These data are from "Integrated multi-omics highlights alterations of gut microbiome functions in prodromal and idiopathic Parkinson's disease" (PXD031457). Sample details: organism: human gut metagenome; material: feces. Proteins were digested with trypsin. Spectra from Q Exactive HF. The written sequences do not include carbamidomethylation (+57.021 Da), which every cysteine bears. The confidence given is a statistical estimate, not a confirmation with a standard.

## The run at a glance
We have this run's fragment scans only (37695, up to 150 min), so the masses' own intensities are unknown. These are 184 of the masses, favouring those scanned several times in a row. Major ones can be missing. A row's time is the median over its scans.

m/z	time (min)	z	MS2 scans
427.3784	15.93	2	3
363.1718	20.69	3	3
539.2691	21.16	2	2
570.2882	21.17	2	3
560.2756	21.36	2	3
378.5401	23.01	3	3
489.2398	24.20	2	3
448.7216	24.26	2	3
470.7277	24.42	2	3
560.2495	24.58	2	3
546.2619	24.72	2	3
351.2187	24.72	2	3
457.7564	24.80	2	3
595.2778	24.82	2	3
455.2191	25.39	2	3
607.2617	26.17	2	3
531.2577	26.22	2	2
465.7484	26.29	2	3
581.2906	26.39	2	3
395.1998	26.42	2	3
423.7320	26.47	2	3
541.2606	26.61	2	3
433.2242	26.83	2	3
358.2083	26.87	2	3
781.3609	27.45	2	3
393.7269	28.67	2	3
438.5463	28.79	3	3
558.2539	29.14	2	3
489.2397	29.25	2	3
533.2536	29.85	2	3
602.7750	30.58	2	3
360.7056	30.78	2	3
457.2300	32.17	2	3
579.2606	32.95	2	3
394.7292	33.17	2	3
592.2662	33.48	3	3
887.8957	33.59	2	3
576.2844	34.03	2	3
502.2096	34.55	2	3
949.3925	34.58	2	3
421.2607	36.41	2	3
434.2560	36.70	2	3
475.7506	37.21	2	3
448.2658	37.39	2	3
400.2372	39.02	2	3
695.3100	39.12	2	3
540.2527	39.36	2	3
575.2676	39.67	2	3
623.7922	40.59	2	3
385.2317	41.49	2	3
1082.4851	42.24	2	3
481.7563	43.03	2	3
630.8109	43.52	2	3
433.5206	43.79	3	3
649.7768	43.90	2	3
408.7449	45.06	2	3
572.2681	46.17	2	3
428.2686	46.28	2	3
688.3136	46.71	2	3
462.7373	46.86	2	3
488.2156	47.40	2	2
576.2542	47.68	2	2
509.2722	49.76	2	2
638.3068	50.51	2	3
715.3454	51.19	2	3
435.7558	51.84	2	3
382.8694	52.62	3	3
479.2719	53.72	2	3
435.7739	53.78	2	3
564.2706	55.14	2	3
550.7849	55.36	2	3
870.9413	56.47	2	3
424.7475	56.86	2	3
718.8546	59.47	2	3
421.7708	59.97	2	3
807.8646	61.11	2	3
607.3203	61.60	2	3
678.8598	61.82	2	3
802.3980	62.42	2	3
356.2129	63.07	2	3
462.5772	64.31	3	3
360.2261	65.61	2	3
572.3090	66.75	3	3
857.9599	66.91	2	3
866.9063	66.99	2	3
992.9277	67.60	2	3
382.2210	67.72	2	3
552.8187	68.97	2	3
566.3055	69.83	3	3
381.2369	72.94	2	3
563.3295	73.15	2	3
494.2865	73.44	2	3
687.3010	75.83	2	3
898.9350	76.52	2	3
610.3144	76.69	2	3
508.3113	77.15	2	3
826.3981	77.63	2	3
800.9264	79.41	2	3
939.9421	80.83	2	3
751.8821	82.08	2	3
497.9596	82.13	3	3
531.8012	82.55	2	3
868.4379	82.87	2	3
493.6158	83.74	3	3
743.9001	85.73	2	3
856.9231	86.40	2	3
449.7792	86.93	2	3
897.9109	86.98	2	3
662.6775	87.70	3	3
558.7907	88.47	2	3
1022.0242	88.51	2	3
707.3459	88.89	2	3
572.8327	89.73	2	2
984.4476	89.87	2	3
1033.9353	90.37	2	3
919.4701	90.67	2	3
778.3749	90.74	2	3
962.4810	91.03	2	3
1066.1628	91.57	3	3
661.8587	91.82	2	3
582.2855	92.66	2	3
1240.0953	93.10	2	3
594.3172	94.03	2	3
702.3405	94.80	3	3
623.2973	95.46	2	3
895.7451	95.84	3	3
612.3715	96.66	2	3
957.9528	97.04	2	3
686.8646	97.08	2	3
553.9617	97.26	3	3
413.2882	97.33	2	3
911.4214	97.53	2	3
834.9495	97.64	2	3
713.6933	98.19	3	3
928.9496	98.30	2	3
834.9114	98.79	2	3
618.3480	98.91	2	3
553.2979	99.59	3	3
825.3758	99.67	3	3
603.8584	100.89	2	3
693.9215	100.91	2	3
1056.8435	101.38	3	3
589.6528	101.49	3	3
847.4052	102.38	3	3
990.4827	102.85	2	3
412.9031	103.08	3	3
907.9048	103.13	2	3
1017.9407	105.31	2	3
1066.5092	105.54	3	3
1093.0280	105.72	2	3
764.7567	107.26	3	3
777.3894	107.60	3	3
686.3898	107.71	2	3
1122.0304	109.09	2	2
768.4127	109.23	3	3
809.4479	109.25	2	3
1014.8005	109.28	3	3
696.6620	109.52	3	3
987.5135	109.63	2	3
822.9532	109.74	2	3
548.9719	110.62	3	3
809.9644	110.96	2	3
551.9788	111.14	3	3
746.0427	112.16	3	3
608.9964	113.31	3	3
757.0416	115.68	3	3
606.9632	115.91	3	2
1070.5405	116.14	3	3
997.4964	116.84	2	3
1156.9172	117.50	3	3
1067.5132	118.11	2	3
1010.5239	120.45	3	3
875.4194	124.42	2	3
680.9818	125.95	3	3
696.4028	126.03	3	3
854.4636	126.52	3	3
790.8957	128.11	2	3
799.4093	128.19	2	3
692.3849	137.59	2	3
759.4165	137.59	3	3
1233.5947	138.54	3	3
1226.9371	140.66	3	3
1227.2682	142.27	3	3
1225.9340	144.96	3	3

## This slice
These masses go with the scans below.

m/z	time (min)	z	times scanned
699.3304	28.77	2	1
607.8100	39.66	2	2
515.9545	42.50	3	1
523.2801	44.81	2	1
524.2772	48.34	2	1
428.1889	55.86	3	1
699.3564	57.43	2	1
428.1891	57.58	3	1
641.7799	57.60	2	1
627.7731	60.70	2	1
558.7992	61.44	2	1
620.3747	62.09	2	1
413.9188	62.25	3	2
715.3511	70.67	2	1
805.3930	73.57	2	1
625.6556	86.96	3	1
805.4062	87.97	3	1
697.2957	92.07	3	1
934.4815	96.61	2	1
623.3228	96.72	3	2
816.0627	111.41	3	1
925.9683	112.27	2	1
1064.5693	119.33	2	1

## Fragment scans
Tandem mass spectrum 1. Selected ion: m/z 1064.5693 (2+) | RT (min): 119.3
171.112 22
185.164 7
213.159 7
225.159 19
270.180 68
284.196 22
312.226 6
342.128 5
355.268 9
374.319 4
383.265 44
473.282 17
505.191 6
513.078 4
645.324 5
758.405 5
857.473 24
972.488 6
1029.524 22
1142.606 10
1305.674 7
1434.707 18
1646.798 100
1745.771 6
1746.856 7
Identified fragments: no assignments
Rank 1: unassigned

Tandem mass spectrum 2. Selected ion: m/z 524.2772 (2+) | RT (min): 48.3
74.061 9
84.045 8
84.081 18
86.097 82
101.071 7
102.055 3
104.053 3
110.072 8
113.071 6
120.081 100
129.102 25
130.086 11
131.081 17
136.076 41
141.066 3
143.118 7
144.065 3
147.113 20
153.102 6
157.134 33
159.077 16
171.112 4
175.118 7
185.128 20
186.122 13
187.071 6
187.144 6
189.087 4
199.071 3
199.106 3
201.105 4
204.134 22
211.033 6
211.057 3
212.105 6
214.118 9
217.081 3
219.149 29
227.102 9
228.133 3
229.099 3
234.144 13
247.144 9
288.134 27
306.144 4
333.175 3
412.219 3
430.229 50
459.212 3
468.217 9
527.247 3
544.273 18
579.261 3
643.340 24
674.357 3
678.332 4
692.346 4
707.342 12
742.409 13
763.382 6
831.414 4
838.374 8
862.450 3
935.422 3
Identified fragments: {"147.113": "y_1 +K", "204.134": "y_2 +G", "333.175": "y_3 +E", "430.229": "y_4 +P", "544.273": "y_5 +N", "643.340": "y_6 +V", "742.409": "y_7 +V", "159.077": "b_2 +GT", "306.144": "b_3 +F", "129.102": "y_1-H2O", "130.086": "y_1-NH3", "186.122": "y_2-H2O", "412.219": "y_4-H2O", "527.247": "y_5-NH3", "141.066": "b_2-H2O", "288.134": "b_3-H2O", "131.081": "a_2", "187.071": "int EG", "199.106": "int PE-CO", "212.105": "int NP", "214.118": "int VN", "219.149": "int FV-CO", "227.102": "int PE", "247.144": "int FV", "74.061": "imm. T", "84.045": "imm. E-H2O", "84.081": "imm. K-NH3", "102.055": "imm. E", "120.081": "imm. F"}
Rank 1: GTFVVNPEGK (confidence 0.99)

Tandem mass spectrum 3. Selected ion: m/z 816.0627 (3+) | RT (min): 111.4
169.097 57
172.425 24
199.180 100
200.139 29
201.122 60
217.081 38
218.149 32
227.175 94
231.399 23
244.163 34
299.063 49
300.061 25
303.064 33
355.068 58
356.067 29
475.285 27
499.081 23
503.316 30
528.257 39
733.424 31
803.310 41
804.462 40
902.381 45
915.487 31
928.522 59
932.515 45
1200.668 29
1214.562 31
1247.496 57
Identified fragments: {"218.149": "y_2 +AK", "503.316": "y_5 +ATI", "733.424": "y_7 +MV", "804.462": "y_8 +A", "932.515": "y_9 +Q", "528.257": "b_5", "803.310": "b_7 +CD", "902.381": "b_8 +V", "1247.496": "b_11 +TDE", "200.139": "y_2-H2O", "201.122": "y_2-NH3", "915.487": "y_9-NH3"}
Rank 1: AHGYVCDVTDEPAVQAMVATIAK (confidence 0.90)

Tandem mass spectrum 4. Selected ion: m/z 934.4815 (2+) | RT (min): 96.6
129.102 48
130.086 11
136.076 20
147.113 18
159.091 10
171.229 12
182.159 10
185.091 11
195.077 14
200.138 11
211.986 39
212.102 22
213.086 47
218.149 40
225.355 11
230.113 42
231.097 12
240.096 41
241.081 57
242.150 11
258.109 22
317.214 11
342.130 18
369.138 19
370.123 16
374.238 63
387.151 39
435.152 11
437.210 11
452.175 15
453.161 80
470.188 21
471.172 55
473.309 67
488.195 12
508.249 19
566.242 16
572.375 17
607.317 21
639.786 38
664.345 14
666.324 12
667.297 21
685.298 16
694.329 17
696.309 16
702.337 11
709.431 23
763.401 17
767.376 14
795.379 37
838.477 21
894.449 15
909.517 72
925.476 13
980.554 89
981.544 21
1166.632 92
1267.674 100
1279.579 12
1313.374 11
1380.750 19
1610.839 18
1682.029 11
Identified fragments: {"147.113": "y_1 +K", "218.149": "y_2 +A", "317.214": "y_3 +V", "374.238": "y_4 +G", "473.309": "y_5 +V", "572.375": "y_6 +V", "709.431": "y_7 +H", "838.477": "y_8 +E", "909.517": "y_9 +A", "980.554": "y_10 +A", "1166.632": "y_11 +W", "1267.674": "y_12 +T", "1380.750": "y_13 +L", "1610.839": "y_15 +ET", "258.109": "b_2 +QE", "387.151": "b_3 +E", "488.195": "b_4 +T", "702.337": "b_6 +LT", "129.102": "y_1-H2O", "130.086": "y_1-NH3", "200.138": "y_2-H2O", "240.096": "b_2-H2O", "241.081": "b_2-NH3", "369.138": "b_3-H2O", "370.123": "b_3-NH3", "470.188": "b_4-H2O", "471.172": "b_4-NH3", "685.298": "b_6-NH3", "1279.579": "b_11-NH3", "639.786": "b_11-H2O^2+", "767.376": "b_14-H2O^2+", "230.113": "a_2", "925.476": "prec-H2O^2+", "213.086": "int ET-H2O", "231.097": "int ET", "437.210": "int AEHV", "159.091": "imm. W"}
Rank 1: QEETLTWAAEHVVGVAK (confidence 0.99)

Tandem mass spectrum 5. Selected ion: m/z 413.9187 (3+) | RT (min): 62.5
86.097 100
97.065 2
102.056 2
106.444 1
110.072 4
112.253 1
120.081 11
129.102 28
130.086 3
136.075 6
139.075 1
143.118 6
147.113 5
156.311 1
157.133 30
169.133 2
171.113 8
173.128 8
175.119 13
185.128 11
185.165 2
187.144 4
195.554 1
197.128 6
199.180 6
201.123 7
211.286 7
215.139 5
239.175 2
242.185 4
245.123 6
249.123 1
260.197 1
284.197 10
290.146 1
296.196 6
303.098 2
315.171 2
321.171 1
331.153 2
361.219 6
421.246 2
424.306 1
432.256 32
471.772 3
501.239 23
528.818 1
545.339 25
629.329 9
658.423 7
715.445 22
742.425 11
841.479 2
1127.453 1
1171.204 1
Identified fragments: {"175.119": "y_1 +R", "290.146": "y_2 +D", "501.239": "y_4 +PN", "629.329": "y_5 +K", "315.171": "y_5^2+", "742.425": "y_6 +L", "841.479": "y_7 +V", "421.246": "y_7^2+", "471.772": "y_8^2+ +T", "185.128": "b_2 +AI", "157.133": "a_2", "173.128": "int TV-CO", "187.144": "int LT-CO", "197.128": "int LT-H2O", "201.123": "int TV", "215.139": "int LT", "242.185": "int LK", "86.097": "imm. L/I"}
Rank 1: AILTVLKPNDR (confidence 0.99)

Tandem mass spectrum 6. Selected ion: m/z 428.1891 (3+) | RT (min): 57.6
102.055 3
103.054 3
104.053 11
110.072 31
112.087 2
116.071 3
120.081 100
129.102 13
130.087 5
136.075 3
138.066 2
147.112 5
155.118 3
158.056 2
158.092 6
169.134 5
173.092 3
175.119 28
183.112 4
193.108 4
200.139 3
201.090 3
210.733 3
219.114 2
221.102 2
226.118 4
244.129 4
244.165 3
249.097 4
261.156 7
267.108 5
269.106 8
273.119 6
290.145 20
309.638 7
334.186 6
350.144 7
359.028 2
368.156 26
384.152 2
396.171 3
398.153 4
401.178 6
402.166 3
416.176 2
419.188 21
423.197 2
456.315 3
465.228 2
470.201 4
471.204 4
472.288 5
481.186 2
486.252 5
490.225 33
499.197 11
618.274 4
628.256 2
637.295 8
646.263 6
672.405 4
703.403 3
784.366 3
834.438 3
Identified fragments: {"175.119": "y_1 +R", "290.145": "y_2 +D", "490.225": "y_4 +GE[Methyl]", "637.295": "y_5 +F", "784.366": "y_6 +F", "368.156": "b_3 +TEH", "499.197": "b_4 +M", "646.263": "b_5 +F", "158.092": "y_1-NH3", "273.119": "y_2-NH3", "416.176": "y_3-NH3", "350.144": "b_3-H2O", "481.186": "b_4-H2O", "628.256": "b_5-H2O", "471.204": "a_4", "618.274": "a_5", "249.097": "int EH-H2O", "267.108": "int EH", "269.106": "int HM", "102.055": "imm. E", "104.053": "imm. M", "110.072": "imm. H", "112.087": "imm. R-NH3", "120.081": "imm. F"}
Rank 1: TEHMFFGE[Methyl]DR (confidence 0.65)

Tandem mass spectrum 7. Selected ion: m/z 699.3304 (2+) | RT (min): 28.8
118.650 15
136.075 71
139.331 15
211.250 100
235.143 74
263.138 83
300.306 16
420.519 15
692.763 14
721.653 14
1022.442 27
Identified fragments: {"1022.442": "y_9", "263.138": "b_2 +VY", "235.143": "a_2", "136.075": "imm. Y"}
Rank 1: VYLDEDTDKSGR (confidence 0.60)

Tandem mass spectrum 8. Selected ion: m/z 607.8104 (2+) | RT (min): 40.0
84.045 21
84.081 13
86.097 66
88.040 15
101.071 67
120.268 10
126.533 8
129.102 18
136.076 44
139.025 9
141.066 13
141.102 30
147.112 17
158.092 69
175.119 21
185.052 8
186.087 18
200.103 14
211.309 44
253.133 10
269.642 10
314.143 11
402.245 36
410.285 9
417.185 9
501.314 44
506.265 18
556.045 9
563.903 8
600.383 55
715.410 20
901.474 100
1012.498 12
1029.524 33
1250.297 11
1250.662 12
Identified fragments: {"175.119": "y_1 +R", "402.245": "y_4 +AGV", "501.314": "y_5 +V", "600.383": "y_6 +V", "715.410": "y_7 +D", "901.474": "y_9 +GE", "1029.524": "y_10 +Q", "186.087": "b_2 +NA", "314.143": "b_3 +Q", "1012.498": "y_10-NH3", "506.265": "y_10-H2O^2+", "158.092": "a_2", "200.103": "int AQ", "84.045": "imm. E-H2O", "88.040": "imm. D", "101.071": "imm. Q"}
Rank 1: NAQGEDVVAGVR (confidence 0.99)

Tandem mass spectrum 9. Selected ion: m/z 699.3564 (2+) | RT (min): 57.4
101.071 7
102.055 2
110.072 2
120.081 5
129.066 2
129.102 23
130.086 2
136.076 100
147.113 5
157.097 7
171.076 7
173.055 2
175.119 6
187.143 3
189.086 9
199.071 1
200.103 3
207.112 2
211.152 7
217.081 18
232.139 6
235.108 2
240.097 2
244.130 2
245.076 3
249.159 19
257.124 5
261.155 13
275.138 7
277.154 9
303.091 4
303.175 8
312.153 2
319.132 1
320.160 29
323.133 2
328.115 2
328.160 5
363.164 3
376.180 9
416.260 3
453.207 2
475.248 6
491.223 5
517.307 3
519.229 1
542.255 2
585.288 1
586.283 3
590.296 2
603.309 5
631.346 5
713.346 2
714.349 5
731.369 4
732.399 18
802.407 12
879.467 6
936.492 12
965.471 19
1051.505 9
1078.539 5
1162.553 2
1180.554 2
Identified fragments: {"147.113": "y_1 +K", "261.155": "y_2 +N", "376.180": "y_3 +D", "475.248": "y_4 +V", "603.309": "y_5 +Q", "731.369": "y_6 +Q", "802.407": "y_7 +A", "965.471": "y_8 +Y", "1078.539": "y_9 +I", "157.097": "b_2 +GV", "320.160": "b_3 +Y", "130.086": "y_1-NH3", "244.130": "y_2-NH3", "586.283": "y_5-NH3", "714.349": "y_6-NH3", "129.102": "a_2", "200.103": "int AQ", "207.112": "int YA-CO", "235.108": "int YA", "249.159": "int YI-CO", "257.124": "int QQ", "277.154": "int YI", "328.160": "int AQQ", "363.164": "int YAQ", "491.223": "int YAQQ", "101.071": "imm. Q", "136.076": "imm. Y"}
Rank 1: GVYIYAQQVDNK (confidence 0.99)

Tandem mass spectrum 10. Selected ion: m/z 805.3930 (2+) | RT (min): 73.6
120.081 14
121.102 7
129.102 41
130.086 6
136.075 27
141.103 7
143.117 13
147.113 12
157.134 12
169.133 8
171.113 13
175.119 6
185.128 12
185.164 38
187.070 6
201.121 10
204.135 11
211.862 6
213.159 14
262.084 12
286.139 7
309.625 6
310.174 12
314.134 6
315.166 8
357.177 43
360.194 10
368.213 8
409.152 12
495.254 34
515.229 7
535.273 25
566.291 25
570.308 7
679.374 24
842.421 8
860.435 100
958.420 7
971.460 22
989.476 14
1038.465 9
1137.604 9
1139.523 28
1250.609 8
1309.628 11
Identified fragments: {"147.113": "y_1 +K", "204.135": "y_2 +G", "535.273": "y_5 +TTE", "860.435": "y_8 +PLD", "989.476": "y_9 +E", "213.159": "b_2 +VL", "360.194": "b_3 +M[Oxidation]", "129.102": "y_1-H2O", "130.086": "y_1-NH3", "315.166": "y_3-H2O", "842.421": "y_8-H2O", "971.460": "y_9-H2O", "185.164": "a_2", "187.070": "int EG", "262.084": "int M[Oxidation]N", "409.152": "int M[Oxidation]NF", "120.081": "imm. F"}
Rank 1: VLM[Oxidation]NFEPLDTTEGK (confidence 0.99)

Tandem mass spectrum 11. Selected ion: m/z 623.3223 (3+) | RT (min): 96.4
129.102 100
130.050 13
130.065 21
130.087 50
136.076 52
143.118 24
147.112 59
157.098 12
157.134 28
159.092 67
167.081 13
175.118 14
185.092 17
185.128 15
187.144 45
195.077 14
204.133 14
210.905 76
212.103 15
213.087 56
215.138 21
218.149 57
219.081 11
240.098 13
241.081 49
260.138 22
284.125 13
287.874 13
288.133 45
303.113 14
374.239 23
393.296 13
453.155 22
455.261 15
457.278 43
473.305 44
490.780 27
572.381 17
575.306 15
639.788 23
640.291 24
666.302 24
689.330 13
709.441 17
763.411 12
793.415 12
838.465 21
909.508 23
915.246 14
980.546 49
The same neutral mass as scan 4, at another charge and at about the same time. Recurring here: that scan's y_2, y_4, y_5, y_6, y_7, y_8, y_9 and y_10.
Identified fragments: {"147.112": "y_1 +K", "218.149": "y_2 +A", "374.239": "y_4 +GV", "473.305": "y_5 +V", "572.381": "y_6 +V", "709.441": "y_7 +H", "838.465": "y_8 +E", "909.508": "y_9 +A", "455.261": "y_9^2+", "980.546": "y_10 +A", "490.780": "y_10^2+", "129.102": "y_1-H2O", "130.087": "y_1-NH3", "575.306": "y_11-NH3^2+", "240.098": "b_2-H2O", "241.081": "b_2-NH3", "639.788": "b_11-H2O^2+", "640.291": "b_11-NH3^2+", "689.330": "b_12-H2O^2+", "157.098": "int VG", "187.144": "int TL-CO", "215.138": "int TL", "260.138": "int TW-CO", "288.133": "int TW", "159.092": "imm. W"}
Rank 1: QEETLTWAAEHVVGVAK (confidence 0.99)

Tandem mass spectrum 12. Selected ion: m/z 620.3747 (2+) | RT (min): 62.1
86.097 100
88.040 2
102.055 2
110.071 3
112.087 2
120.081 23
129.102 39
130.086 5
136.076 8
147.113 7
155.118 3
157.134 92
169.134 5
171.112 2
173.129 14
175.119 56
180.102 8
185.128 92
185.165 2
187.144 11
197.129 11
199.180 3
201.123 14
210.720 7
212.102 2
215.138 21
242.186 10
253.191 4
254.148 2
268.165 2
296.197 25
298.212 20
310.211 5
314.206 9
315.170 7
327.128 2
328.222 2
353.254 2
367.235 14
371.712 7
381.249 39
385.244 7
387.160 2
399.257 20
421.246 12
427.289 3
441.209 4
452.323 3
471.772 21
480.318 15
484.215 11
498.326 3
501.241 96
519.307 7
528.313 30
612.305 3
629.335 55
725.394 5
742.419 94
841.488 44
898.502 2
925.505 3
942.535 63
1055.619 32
The same neutral mass as scan 5, in a different charge state and at about the same time. Shared peaks include that scan's y_1, y_4, y_5, y_5^2+, y_6, y_7, y_7^2+ and y_8^2+.
Identified fragments: {"175.119": "y_1 +R", "501.241": "y_4 +PND", "629.335": "y_5 +K", "315.170": "y_5^2+", "742.419": "y_6 +L", "371.712": "y_6^2+", "841.488": "y_7 +V", "421.246": "y_7^2+", "942.535": "y_8 +T", "471.772": "y_8^2+", "1055.619": "y_9 +L", "528.313": "y_9^2+", "185.128": "b_2 +AI", "298.212": "b_3 +L", "399.257": "b_4 +T", "498.326": "b_5 +V", "387.160": "y_3-NH3", "484.215": "y_4-NH3", "612.305": "y_5-NH3", "725.394": "y_6-NH3", "925.505": "y_8-NH3", "519.307": "y_9-H2O^2+", "381.249": "b_4-H2O", "480.318": "b_5-H2O", "157.134": "a_2", "173.129": "int TV-CO", "187.144": "int LT-CO", "197.129": "int LT-H2O", "201.123": "int TV", "212.102": "int PN", "215.138": "int LT", "242.186": "int LK", "296.197": "int LTV-H2O", "310.211": "int ILT-H2O", "314.206": "int LTV", "327.128": "int PND", "328.222": "int ILT", "427.289": "int ILTV", "86.097": "imm. L/I", "88.040": "imm. D", "112.087": "imm. R-NH3"}
Rank 1: AILTVLKPNDR (confidence 0.99)

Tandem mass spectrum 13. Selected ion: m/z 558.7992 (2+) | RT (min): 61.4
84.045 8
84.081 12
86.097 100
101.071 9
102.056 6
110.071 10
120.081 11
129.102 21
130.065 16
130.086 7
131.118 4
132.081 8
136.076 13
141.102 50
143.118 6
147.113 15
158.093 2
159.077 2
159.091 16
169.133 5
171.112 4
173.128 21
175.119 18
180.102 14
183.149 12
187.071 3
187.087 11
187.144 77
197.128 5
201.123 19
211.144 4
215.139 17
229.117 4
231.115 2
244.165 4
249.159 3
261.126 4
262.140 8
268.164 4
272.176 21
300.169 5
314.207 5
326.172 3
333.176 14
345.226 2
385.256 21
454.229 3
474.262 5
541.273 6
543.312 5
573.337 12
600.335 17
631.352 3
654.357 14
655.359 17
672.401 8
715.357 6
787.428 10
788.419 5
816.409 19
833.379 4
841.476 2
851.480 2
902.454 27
Identified fragments: {"175.119": "y_1 +R", "345.226": "y_3 +VA", "474.262": "y_4 +E", "573.337": "y_5 +V", "672.401": "y_6 +V", "787.428": "y_7 +D", "902.454": "y_8 +D", "215.139": "b_2 +TL", "158.093": "y_1-NH3", "197.128": "b_2-H2O", "187.144": "a_2", "84.045": "imm. E-H2O", "86.097": "imm. L/I", "102.056": "imm. E"}
Rank 1: TLDDVVEVAR (confidence 0.99)

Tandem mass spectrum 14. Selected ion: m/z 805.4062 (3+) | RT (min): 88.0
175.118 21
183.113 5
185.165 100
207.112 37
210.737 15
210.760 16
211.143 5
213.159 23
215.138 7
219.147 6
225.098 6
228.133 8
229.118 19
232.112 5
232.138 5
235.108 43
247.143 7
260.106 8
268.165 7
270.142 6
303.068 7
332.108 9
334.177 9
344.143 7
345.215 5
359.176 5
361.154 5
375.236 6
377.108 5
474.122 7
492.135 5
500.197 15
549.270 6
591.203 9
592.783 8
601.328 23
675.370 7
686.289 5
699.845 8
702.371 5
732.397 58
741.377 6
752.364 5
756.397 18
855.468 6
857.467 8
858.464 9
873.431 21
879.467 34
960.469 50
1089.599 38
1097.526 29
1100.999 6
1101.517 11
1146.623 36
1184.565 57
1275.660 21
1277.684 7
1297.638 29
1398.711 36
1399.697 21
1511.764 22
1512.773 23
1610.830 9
Identified fragments: {"175.118": "y_1 +R", "375.236": "y_3 +TV", "601.328": "y_5 +PE", "702.371": "y_6 +T", "873.431": "y_8 +GN", "960.469": "y_9 +S", "1097.526": "y_10 +H", "549.270": "y_10^2+", "1184.565": "y_11 +S", "592.783": "y_11^2+", "1297.638": "y_12 +I", "1398.711": "y_13 +T", "699.845": "y_13^2+", "1511.764": "y_14 +L", "756.397": "y_14^2+", "1610.830": "y_15 +V", "855.468": "y_16^2+ +V", "213.159": "b_2 +VL", "686.289": "b_6-H2O", "185.165": "a_2", "215.138": "int LT", "225.098": "int SH", "229.118": "int LD", "232.112": "int CV-CO", "260.106": "int CV", "332.108": "int DDT", "344.143": "int LDD", "361.154": "int TCV", "377.108": "int DTC", "492.135": "int DDTC", "1512.773": "y_14 isotope"}
Rank 1: VLDDTCVVLTISHSGNTPETVR selected as M+1 (confidence 0.99)

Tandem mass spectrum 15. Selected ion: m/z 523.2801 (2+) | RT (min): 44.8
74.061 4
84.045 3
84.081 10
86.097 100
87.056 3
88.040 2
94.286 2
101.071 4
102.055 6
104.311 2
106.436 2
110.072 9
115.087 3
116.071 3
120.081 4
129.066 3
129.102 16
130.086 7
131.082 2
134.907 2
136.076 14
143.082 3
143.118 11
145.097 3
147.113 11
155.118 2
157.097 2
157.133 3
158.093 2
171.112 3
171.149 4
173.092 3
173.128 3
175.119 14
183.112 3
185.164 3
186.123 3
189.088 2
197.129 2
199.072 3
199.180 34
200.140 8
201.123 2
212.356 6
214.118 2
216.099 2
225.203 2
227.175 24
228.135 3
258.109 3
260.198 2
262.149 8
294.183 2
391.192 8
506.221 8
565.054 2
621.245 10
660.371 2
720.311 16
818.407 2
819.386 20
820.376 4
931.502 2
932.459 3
Identified fragments: {"175.119": "y_1 +R", "262.149": "y_2 +S", "391.192": "y_3 +E", "506.221": "y_4 +D", "621.245": "y_5 +D", "720.311": "y_6 +V", "819.386": "y_7 +V", "932.459": "y_8 +L", "227.175": "b_2 +IL", "158.093": "y_1-NH3", "199.180": "a_2", "84.045": "imm. E-H2O", "86.097": "imm. L/I", "88.040": "imm. D", "102.055": "imm. E"}
Rank 1: ILVVDDESR (confidence 0.99)

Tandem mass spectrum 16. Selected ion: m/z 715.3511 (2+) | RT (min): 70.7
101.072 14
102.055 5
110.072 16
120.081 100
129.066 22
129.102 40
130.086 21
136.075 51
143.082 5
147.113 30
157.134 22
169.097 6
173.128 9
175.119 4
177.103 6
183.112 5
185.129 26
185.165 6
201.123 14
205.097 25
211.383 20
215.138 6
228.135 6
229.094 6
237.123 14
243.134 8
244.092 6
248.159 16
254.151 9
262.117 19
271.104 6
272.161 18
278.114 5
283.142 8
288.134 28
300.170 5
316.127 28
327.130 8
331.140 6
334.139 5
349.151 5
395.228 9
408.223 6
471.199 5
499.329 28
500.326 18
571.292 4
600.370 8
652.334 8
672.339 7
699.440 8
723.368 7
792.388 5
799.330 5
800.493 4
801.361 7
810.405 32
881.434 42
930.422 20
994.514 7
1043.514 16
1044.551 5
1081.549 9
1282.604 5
Identified fragments: {"147.113": "y_1 +K", "248.159": "y_2 +T", "395.228": "y_3 +F", "652.334": "y_5 +EQ", "723.368": "y_6 +A", "810.405": "y_7 +S", "881.434": "y_8 +A", "994.514": "y_9 +L", "1081.549": "y_10 +S", "1282.604": "y_13 +GGS", "205.097": "b_2 +FG", "262.117": "b_3 +G", "349.151": "b_4 +S", "129.102": "y_1-H2O", "130.086": "y_1-NH3", "792.388": "y_7-H2O", "331.140": "b_4-H2O", "177.103": "a_2", "254.151": "int SLA-H2O", "272.161": "int SLA", "101.072": "imm. Q", "102.055": "imm. E", "120.081": "imm. F"}
Rank 1: FGGSSLASAEQFTK (confidence 0.99)

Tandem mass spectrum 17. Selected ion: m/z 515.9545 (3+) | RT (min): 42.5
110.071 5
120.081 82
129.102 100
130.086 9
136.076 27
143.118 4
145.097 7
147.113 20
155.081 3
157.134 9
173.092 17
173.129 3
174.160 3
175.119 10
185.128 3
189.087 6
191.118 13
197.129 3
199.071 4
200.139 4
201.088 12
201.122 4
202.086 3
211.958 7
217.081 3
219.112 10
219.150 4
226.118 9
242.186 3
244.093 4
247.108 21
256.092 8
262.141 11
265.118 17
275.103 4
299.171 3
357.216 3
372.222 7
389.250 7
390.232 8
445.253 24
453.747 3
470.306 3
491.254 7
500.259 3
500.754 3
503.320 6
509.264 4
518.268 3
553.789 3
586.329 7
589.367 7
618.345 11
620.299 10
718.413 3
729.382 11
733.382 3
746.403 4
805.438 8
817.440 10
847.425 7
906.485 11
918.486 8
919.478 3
Identified fragments: {"147.113": "y_1 +K", "262.141": "y_2 +D", "390.232": "y_3 +K", "503.320": "y_4 +I", "618.345": "y_5 +D", "746.403": "y_6 +Q", "817.440": "y_7 +A", "918.486": "y_8 +T", "242.186": "b_2 +LK", "357.216": "b_3 +D", "129.102": "y_1-H2O", "130.086": "y_1-NH3", "372.222": "y_3-H2O", "729.382": "y_6-NH3"}
Rank 1: LKDTGLTAQDIKDK (confidence 0.99)

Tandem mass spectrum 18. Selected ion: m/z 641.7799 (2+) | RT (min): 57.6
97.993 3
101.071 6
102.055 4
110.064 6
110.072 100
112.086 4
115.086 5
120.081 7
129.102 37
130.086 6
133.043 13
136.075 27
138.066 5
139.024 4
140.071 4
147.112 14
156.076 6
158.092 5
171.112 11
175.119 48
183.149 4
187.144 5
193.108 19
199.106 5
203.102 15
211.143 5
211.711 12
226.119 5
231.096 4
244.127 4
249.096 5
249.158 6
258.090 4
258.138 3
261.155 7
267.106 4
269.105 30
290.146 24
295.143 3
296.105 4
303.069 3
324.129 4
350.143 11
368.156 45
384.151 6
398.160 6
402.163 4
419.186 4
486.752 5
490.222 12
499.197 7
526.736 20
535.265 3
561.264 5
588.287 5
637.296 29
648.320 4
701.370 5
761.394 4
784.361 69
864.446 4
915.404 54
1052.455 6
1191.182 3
Identified fragments: {"175.119": "y_1 +R", "290.146": "y_2 +D", "490.222": "y_4 +GE[Methyl]", "637.296": "y_5 +F", "784.361": "y_6 +F", "915.404": "y_7 +M", "1052.455": "y_8 +H", "526.736": "y_8^2+", "231.096": "b_2 +TE", "368.156": "b_3 +H", "499.197": "b_4 +M", "158.092": "y_1-NH3", "350.143": "b_3-H2O", "203.102": "a_2", "249.096": "int EH-H2O", "267.106": "int EH", "269.105": "int HM", "295.143": "int FF", "102.055": "imm. E", "110.072": "imm. H", "112.086": "imm. R-NH3", "120.081": "imm. F"}
Rank 1: TEHMFFGE[Methyl]DR (confidence 0.65)

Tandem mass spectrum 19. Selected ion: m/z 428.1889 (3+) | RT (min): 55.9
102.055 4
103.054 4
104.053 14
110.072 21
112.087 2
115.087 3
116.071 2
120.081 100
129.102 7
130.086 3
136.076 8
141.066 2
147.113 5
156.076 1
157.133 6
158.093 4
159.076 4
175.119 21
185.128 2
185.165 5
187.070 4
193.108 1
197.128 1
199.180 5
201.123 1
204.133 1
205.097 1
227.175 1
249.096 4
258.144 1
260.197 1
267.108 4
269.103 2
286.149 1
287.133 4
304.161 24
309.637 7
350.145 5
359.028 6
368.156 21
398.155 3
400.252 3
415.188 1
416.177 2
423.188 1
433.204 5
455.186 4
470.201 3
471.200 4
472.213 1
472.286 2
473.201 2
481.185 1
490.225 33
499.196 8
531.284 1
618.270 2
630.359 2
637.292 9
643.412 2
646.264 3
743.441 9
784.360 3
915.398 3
Identified fragments: no assignments
Rank 1: not identified

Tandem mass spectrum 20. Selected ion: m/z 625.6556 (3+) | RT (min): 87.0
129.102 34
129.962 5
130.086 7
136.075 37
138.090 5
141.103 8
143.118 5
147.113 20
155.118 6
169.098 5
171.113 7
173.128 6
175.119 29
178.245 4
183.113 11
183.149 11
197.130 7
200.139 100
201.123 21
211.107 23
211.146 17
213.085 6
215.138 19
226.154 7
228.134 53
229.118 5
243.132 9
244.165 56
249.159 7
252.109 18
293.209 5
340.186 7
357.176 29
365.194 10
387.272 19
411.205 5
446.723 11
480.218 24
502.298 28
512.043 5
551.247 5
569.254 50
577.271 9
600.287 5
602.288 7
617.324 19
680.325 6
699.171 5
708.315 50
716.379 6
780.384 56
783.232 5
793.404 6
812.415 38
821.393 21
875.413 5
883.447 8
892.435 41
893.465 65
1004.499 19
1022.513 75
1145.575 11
Identified fragments: {"147.113": "y_1 +K", "244.165": "y_2 +P", "602.288": "y_5 +END", "812.415": "y_7 +PL", "883.447": "y_8 +A", "252.109": "b_2 +NH", "365.194": "b_3 +I", "480.218": "b_4 +D", "577.271": "b_5 +P", "708.315": "b_6 +M", "821.393": "b_7 +L", "411.205": "b_7^2+", "892.435": "b_8 +A", "446.723": "b_8^2+", "129.102": "y_1-H2O", "130.086": "y_1-NH3", "226.154": "y_2-H2O", "875.413": "b_8-NH3", "793.404": "a_7", "340.186": "int PLE", "357.176": "int LEN", "569.254": "int PLEND"}
Rank 1: NHIDPMLAVAPLENDPK selected as M+1 (confidence 0.99)

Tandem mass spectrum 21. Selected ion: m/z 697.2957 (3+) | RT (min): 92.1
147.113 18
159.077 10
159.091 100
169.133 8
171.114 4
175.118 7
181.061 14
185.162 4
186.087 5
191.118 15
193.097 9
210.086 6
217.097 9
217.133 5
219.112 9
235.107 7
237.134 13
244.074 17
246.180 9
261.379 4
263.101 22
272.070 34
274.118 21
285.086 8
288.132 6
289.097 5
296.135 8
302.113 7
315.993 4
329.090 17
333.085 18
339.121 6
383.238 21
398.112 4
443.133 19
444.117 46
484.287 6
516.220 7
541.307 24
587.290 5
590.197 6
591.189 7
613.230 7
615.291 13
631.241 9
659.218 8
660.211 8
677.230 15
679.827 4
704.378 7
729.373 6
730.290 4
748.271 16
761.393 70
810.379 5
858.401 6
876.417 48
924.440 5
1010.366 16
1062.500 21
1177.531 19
Identified fragments: {"147.113": "y_1 +K", "246.180": "y_2 +V", "383.238": "y_3 +H", "484.287": "y_4 +T", "541.307": "y_5 +G", "704.378": "y_6 +Y", "761.393": "y_7 +G", "876.417": "y_8 +D", "1062.500": "y_9 +W", "1177.531": "y_10 +D", "289.097": "b_2 +QC", "858.401": "y_8-H2O", "272.070": "b_2-NH3", "329.090": "b_3-NH3", "443.133": "b_4-H2O", "444.117": "b_4-NH3", "590.197": "b_5-H2O", "591.189": "b_5-NH3", "677.230": "b_6-H2O", "748.271": "b_7-H2O", "1010.366": "b_9-H2O", "159.077": "int SA", "191.118": "int AF-CO", "217.097": "int FS-H2O", "219.112": "int AF", "235.107": "int FS", "237.134": "int HV", "263.101": "int DF", "274.118": "int DW-CO", "296.135": "int GTH", "302.113": "int DW", "333.085": "int CGD", "159.091": "imm. W"}
Rank 1: QCGDFSAFDWDGYGTHVK (confidence 0.99)

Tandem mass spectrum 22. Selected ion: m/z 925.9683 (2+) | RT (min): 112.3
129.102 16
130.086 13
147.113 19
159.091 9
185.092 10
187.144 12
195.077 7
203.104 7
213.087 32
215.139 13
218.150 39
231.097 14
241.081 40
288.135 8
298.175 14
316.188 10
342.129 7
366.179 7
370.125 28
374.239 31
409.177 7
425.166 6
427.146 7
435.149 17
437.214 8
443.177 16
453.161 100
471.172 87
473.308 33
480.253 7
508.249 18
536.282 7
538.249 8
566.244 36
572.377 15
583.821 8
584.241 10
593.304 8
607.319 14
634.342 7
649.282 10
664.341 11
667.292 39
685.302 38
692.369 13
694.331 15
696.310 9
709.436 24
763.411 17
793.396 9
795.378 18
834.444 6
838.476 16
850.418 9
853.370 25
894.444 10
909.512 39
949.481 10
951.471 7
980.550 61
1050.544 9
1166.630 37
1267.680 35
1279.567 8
Against scan 11, the neutral mass is about 17.02 Da lighter. The peaks in common include that scan's y_2, y_4, y_5, y_6, y_7, y_8, y_9 and y_10.
Identified fragments: {"147.113": "y_1 +K", "218.150": "y_2 +A", "374.239": "y_4 +GV", "473.308": "y_5 +V", "572.377": "y_6 +V", "709.436": "y_7 +H", "838.476": "y_8 +E", "909.512": "y_9 +A", "980.550": "y_10 +A", "1166.630": "y_11 +W", "583.821": "y_11^2+", "1267.680": "y_12 +T", "634.342": "y_12^2+", "241.081": "b_2 +[Gln->pyro-Glu]-QE", "370.125": "b_3 +E", "471.172": "b_4 +T", "685.302": "b_6 +LT", "1279.567": "b_11", "129.102": "y_1-H2O", "130.086": "y_1-NH3", "453.161": "b_4-H2O", "566.244": "b_5-H2O", "667.292": "b_6-H2O", "853.370": "b_7-H2O", "213.087": "a_2", "342.129": "a_3", "443.177": "a_4", "187.144": "int TL-CO", "203.104": "int ET-CO", "215.139": "int TL", "231.097": "int ET", "288.135": "int TW", "298.175": "int TLT-H2O", "316.188": "int TLT", "366.179": "int EHV", "437.214": "int AEHV", "159.091": "imm. W"}
Rank 1: [Gln->pyro-Glu]-QEETLTWAAEHVVGVAK (confidence 0.99)

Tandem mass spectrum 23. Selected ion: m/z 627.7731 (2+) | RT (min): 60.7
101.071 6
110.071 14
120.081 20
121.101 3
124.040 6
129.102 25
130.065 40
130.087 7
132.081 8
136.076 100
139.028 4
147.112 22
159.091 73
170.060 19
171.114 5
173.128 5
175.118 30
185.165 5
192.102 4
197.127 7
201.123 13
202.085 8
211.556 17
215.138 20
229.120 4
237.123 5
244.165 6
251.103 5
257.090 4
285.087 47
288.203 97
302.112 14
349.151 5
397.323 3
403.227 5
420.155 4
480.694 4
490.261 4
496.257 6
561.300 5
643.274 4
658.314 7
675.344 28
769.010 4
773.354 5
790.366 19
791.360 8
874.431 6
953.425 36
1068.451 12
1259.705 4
Identified fragments: {"175.118": "y_1 +R", "288.203": "y_2 +L", "403.227": "y_3 +D", "490.261": "y_4 +S", "561.300": "y_5 +A", "675.344": "y_6 +N", "790.366": "y_7 +D", "953.425": "y_8 +Y", "1068.451": "y_9 +D", "302.112": "b_2 +WD", "658.314": "y_6-NH3", "773.354": "y_7-NH3", "136.076": "imm. Y", "159.091": "imm. W"}
Rank 1: WDYDNASDLR (confidence 0.99)

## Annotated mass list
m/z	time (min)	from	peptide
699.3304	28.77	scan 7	VYLDEDTDKSGR (uncertain)
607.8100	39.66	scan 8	NAQGEDVVAGVR
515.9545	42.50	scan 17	LKDTGLTAQDIKDK
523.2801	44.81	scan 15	ILVVDDESR
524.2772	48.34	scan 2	GTFVVNPEGK
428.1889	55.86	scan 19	unknown
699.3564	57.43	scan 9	GVYIYAQQVDNK
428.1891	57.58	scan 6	TEHMFFGE[Methyl]DR (uncertain)
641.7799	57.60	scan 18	TEHMFFGE[Methyl]DR (uncertain)
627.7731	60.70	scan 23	WDYDNASDLR
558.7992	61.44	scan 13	TLDDVVEVAR
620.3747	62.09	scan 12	AILTVLKPNDR
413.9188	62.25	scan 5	AILTVLKPNDR
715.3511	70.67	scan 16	FGGSSLASAEQFTK
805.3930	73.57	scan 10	VLM[Oxidation]NFEPLDTTEGK
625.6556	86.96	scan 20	NHIDPMLAVAPLENDPK selected as M+1
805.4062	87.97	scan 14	VLDDTCVVLTISHSGNTPETVR selected as M+1
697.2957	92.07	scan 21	QCGDFSAFDWDGYGTHVK
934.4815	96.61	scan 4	QEETLTWAAEHVVGVAK
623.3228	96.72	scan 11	QEETLTWAAEHVVGVAK
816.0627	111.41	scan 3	AHGYVCDVTDEPAVQAMVATIAK
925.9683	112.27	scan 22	[Gln->pyro-Glu]-QEETLTWAAEHVVGVAK
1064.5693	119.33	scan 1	unknown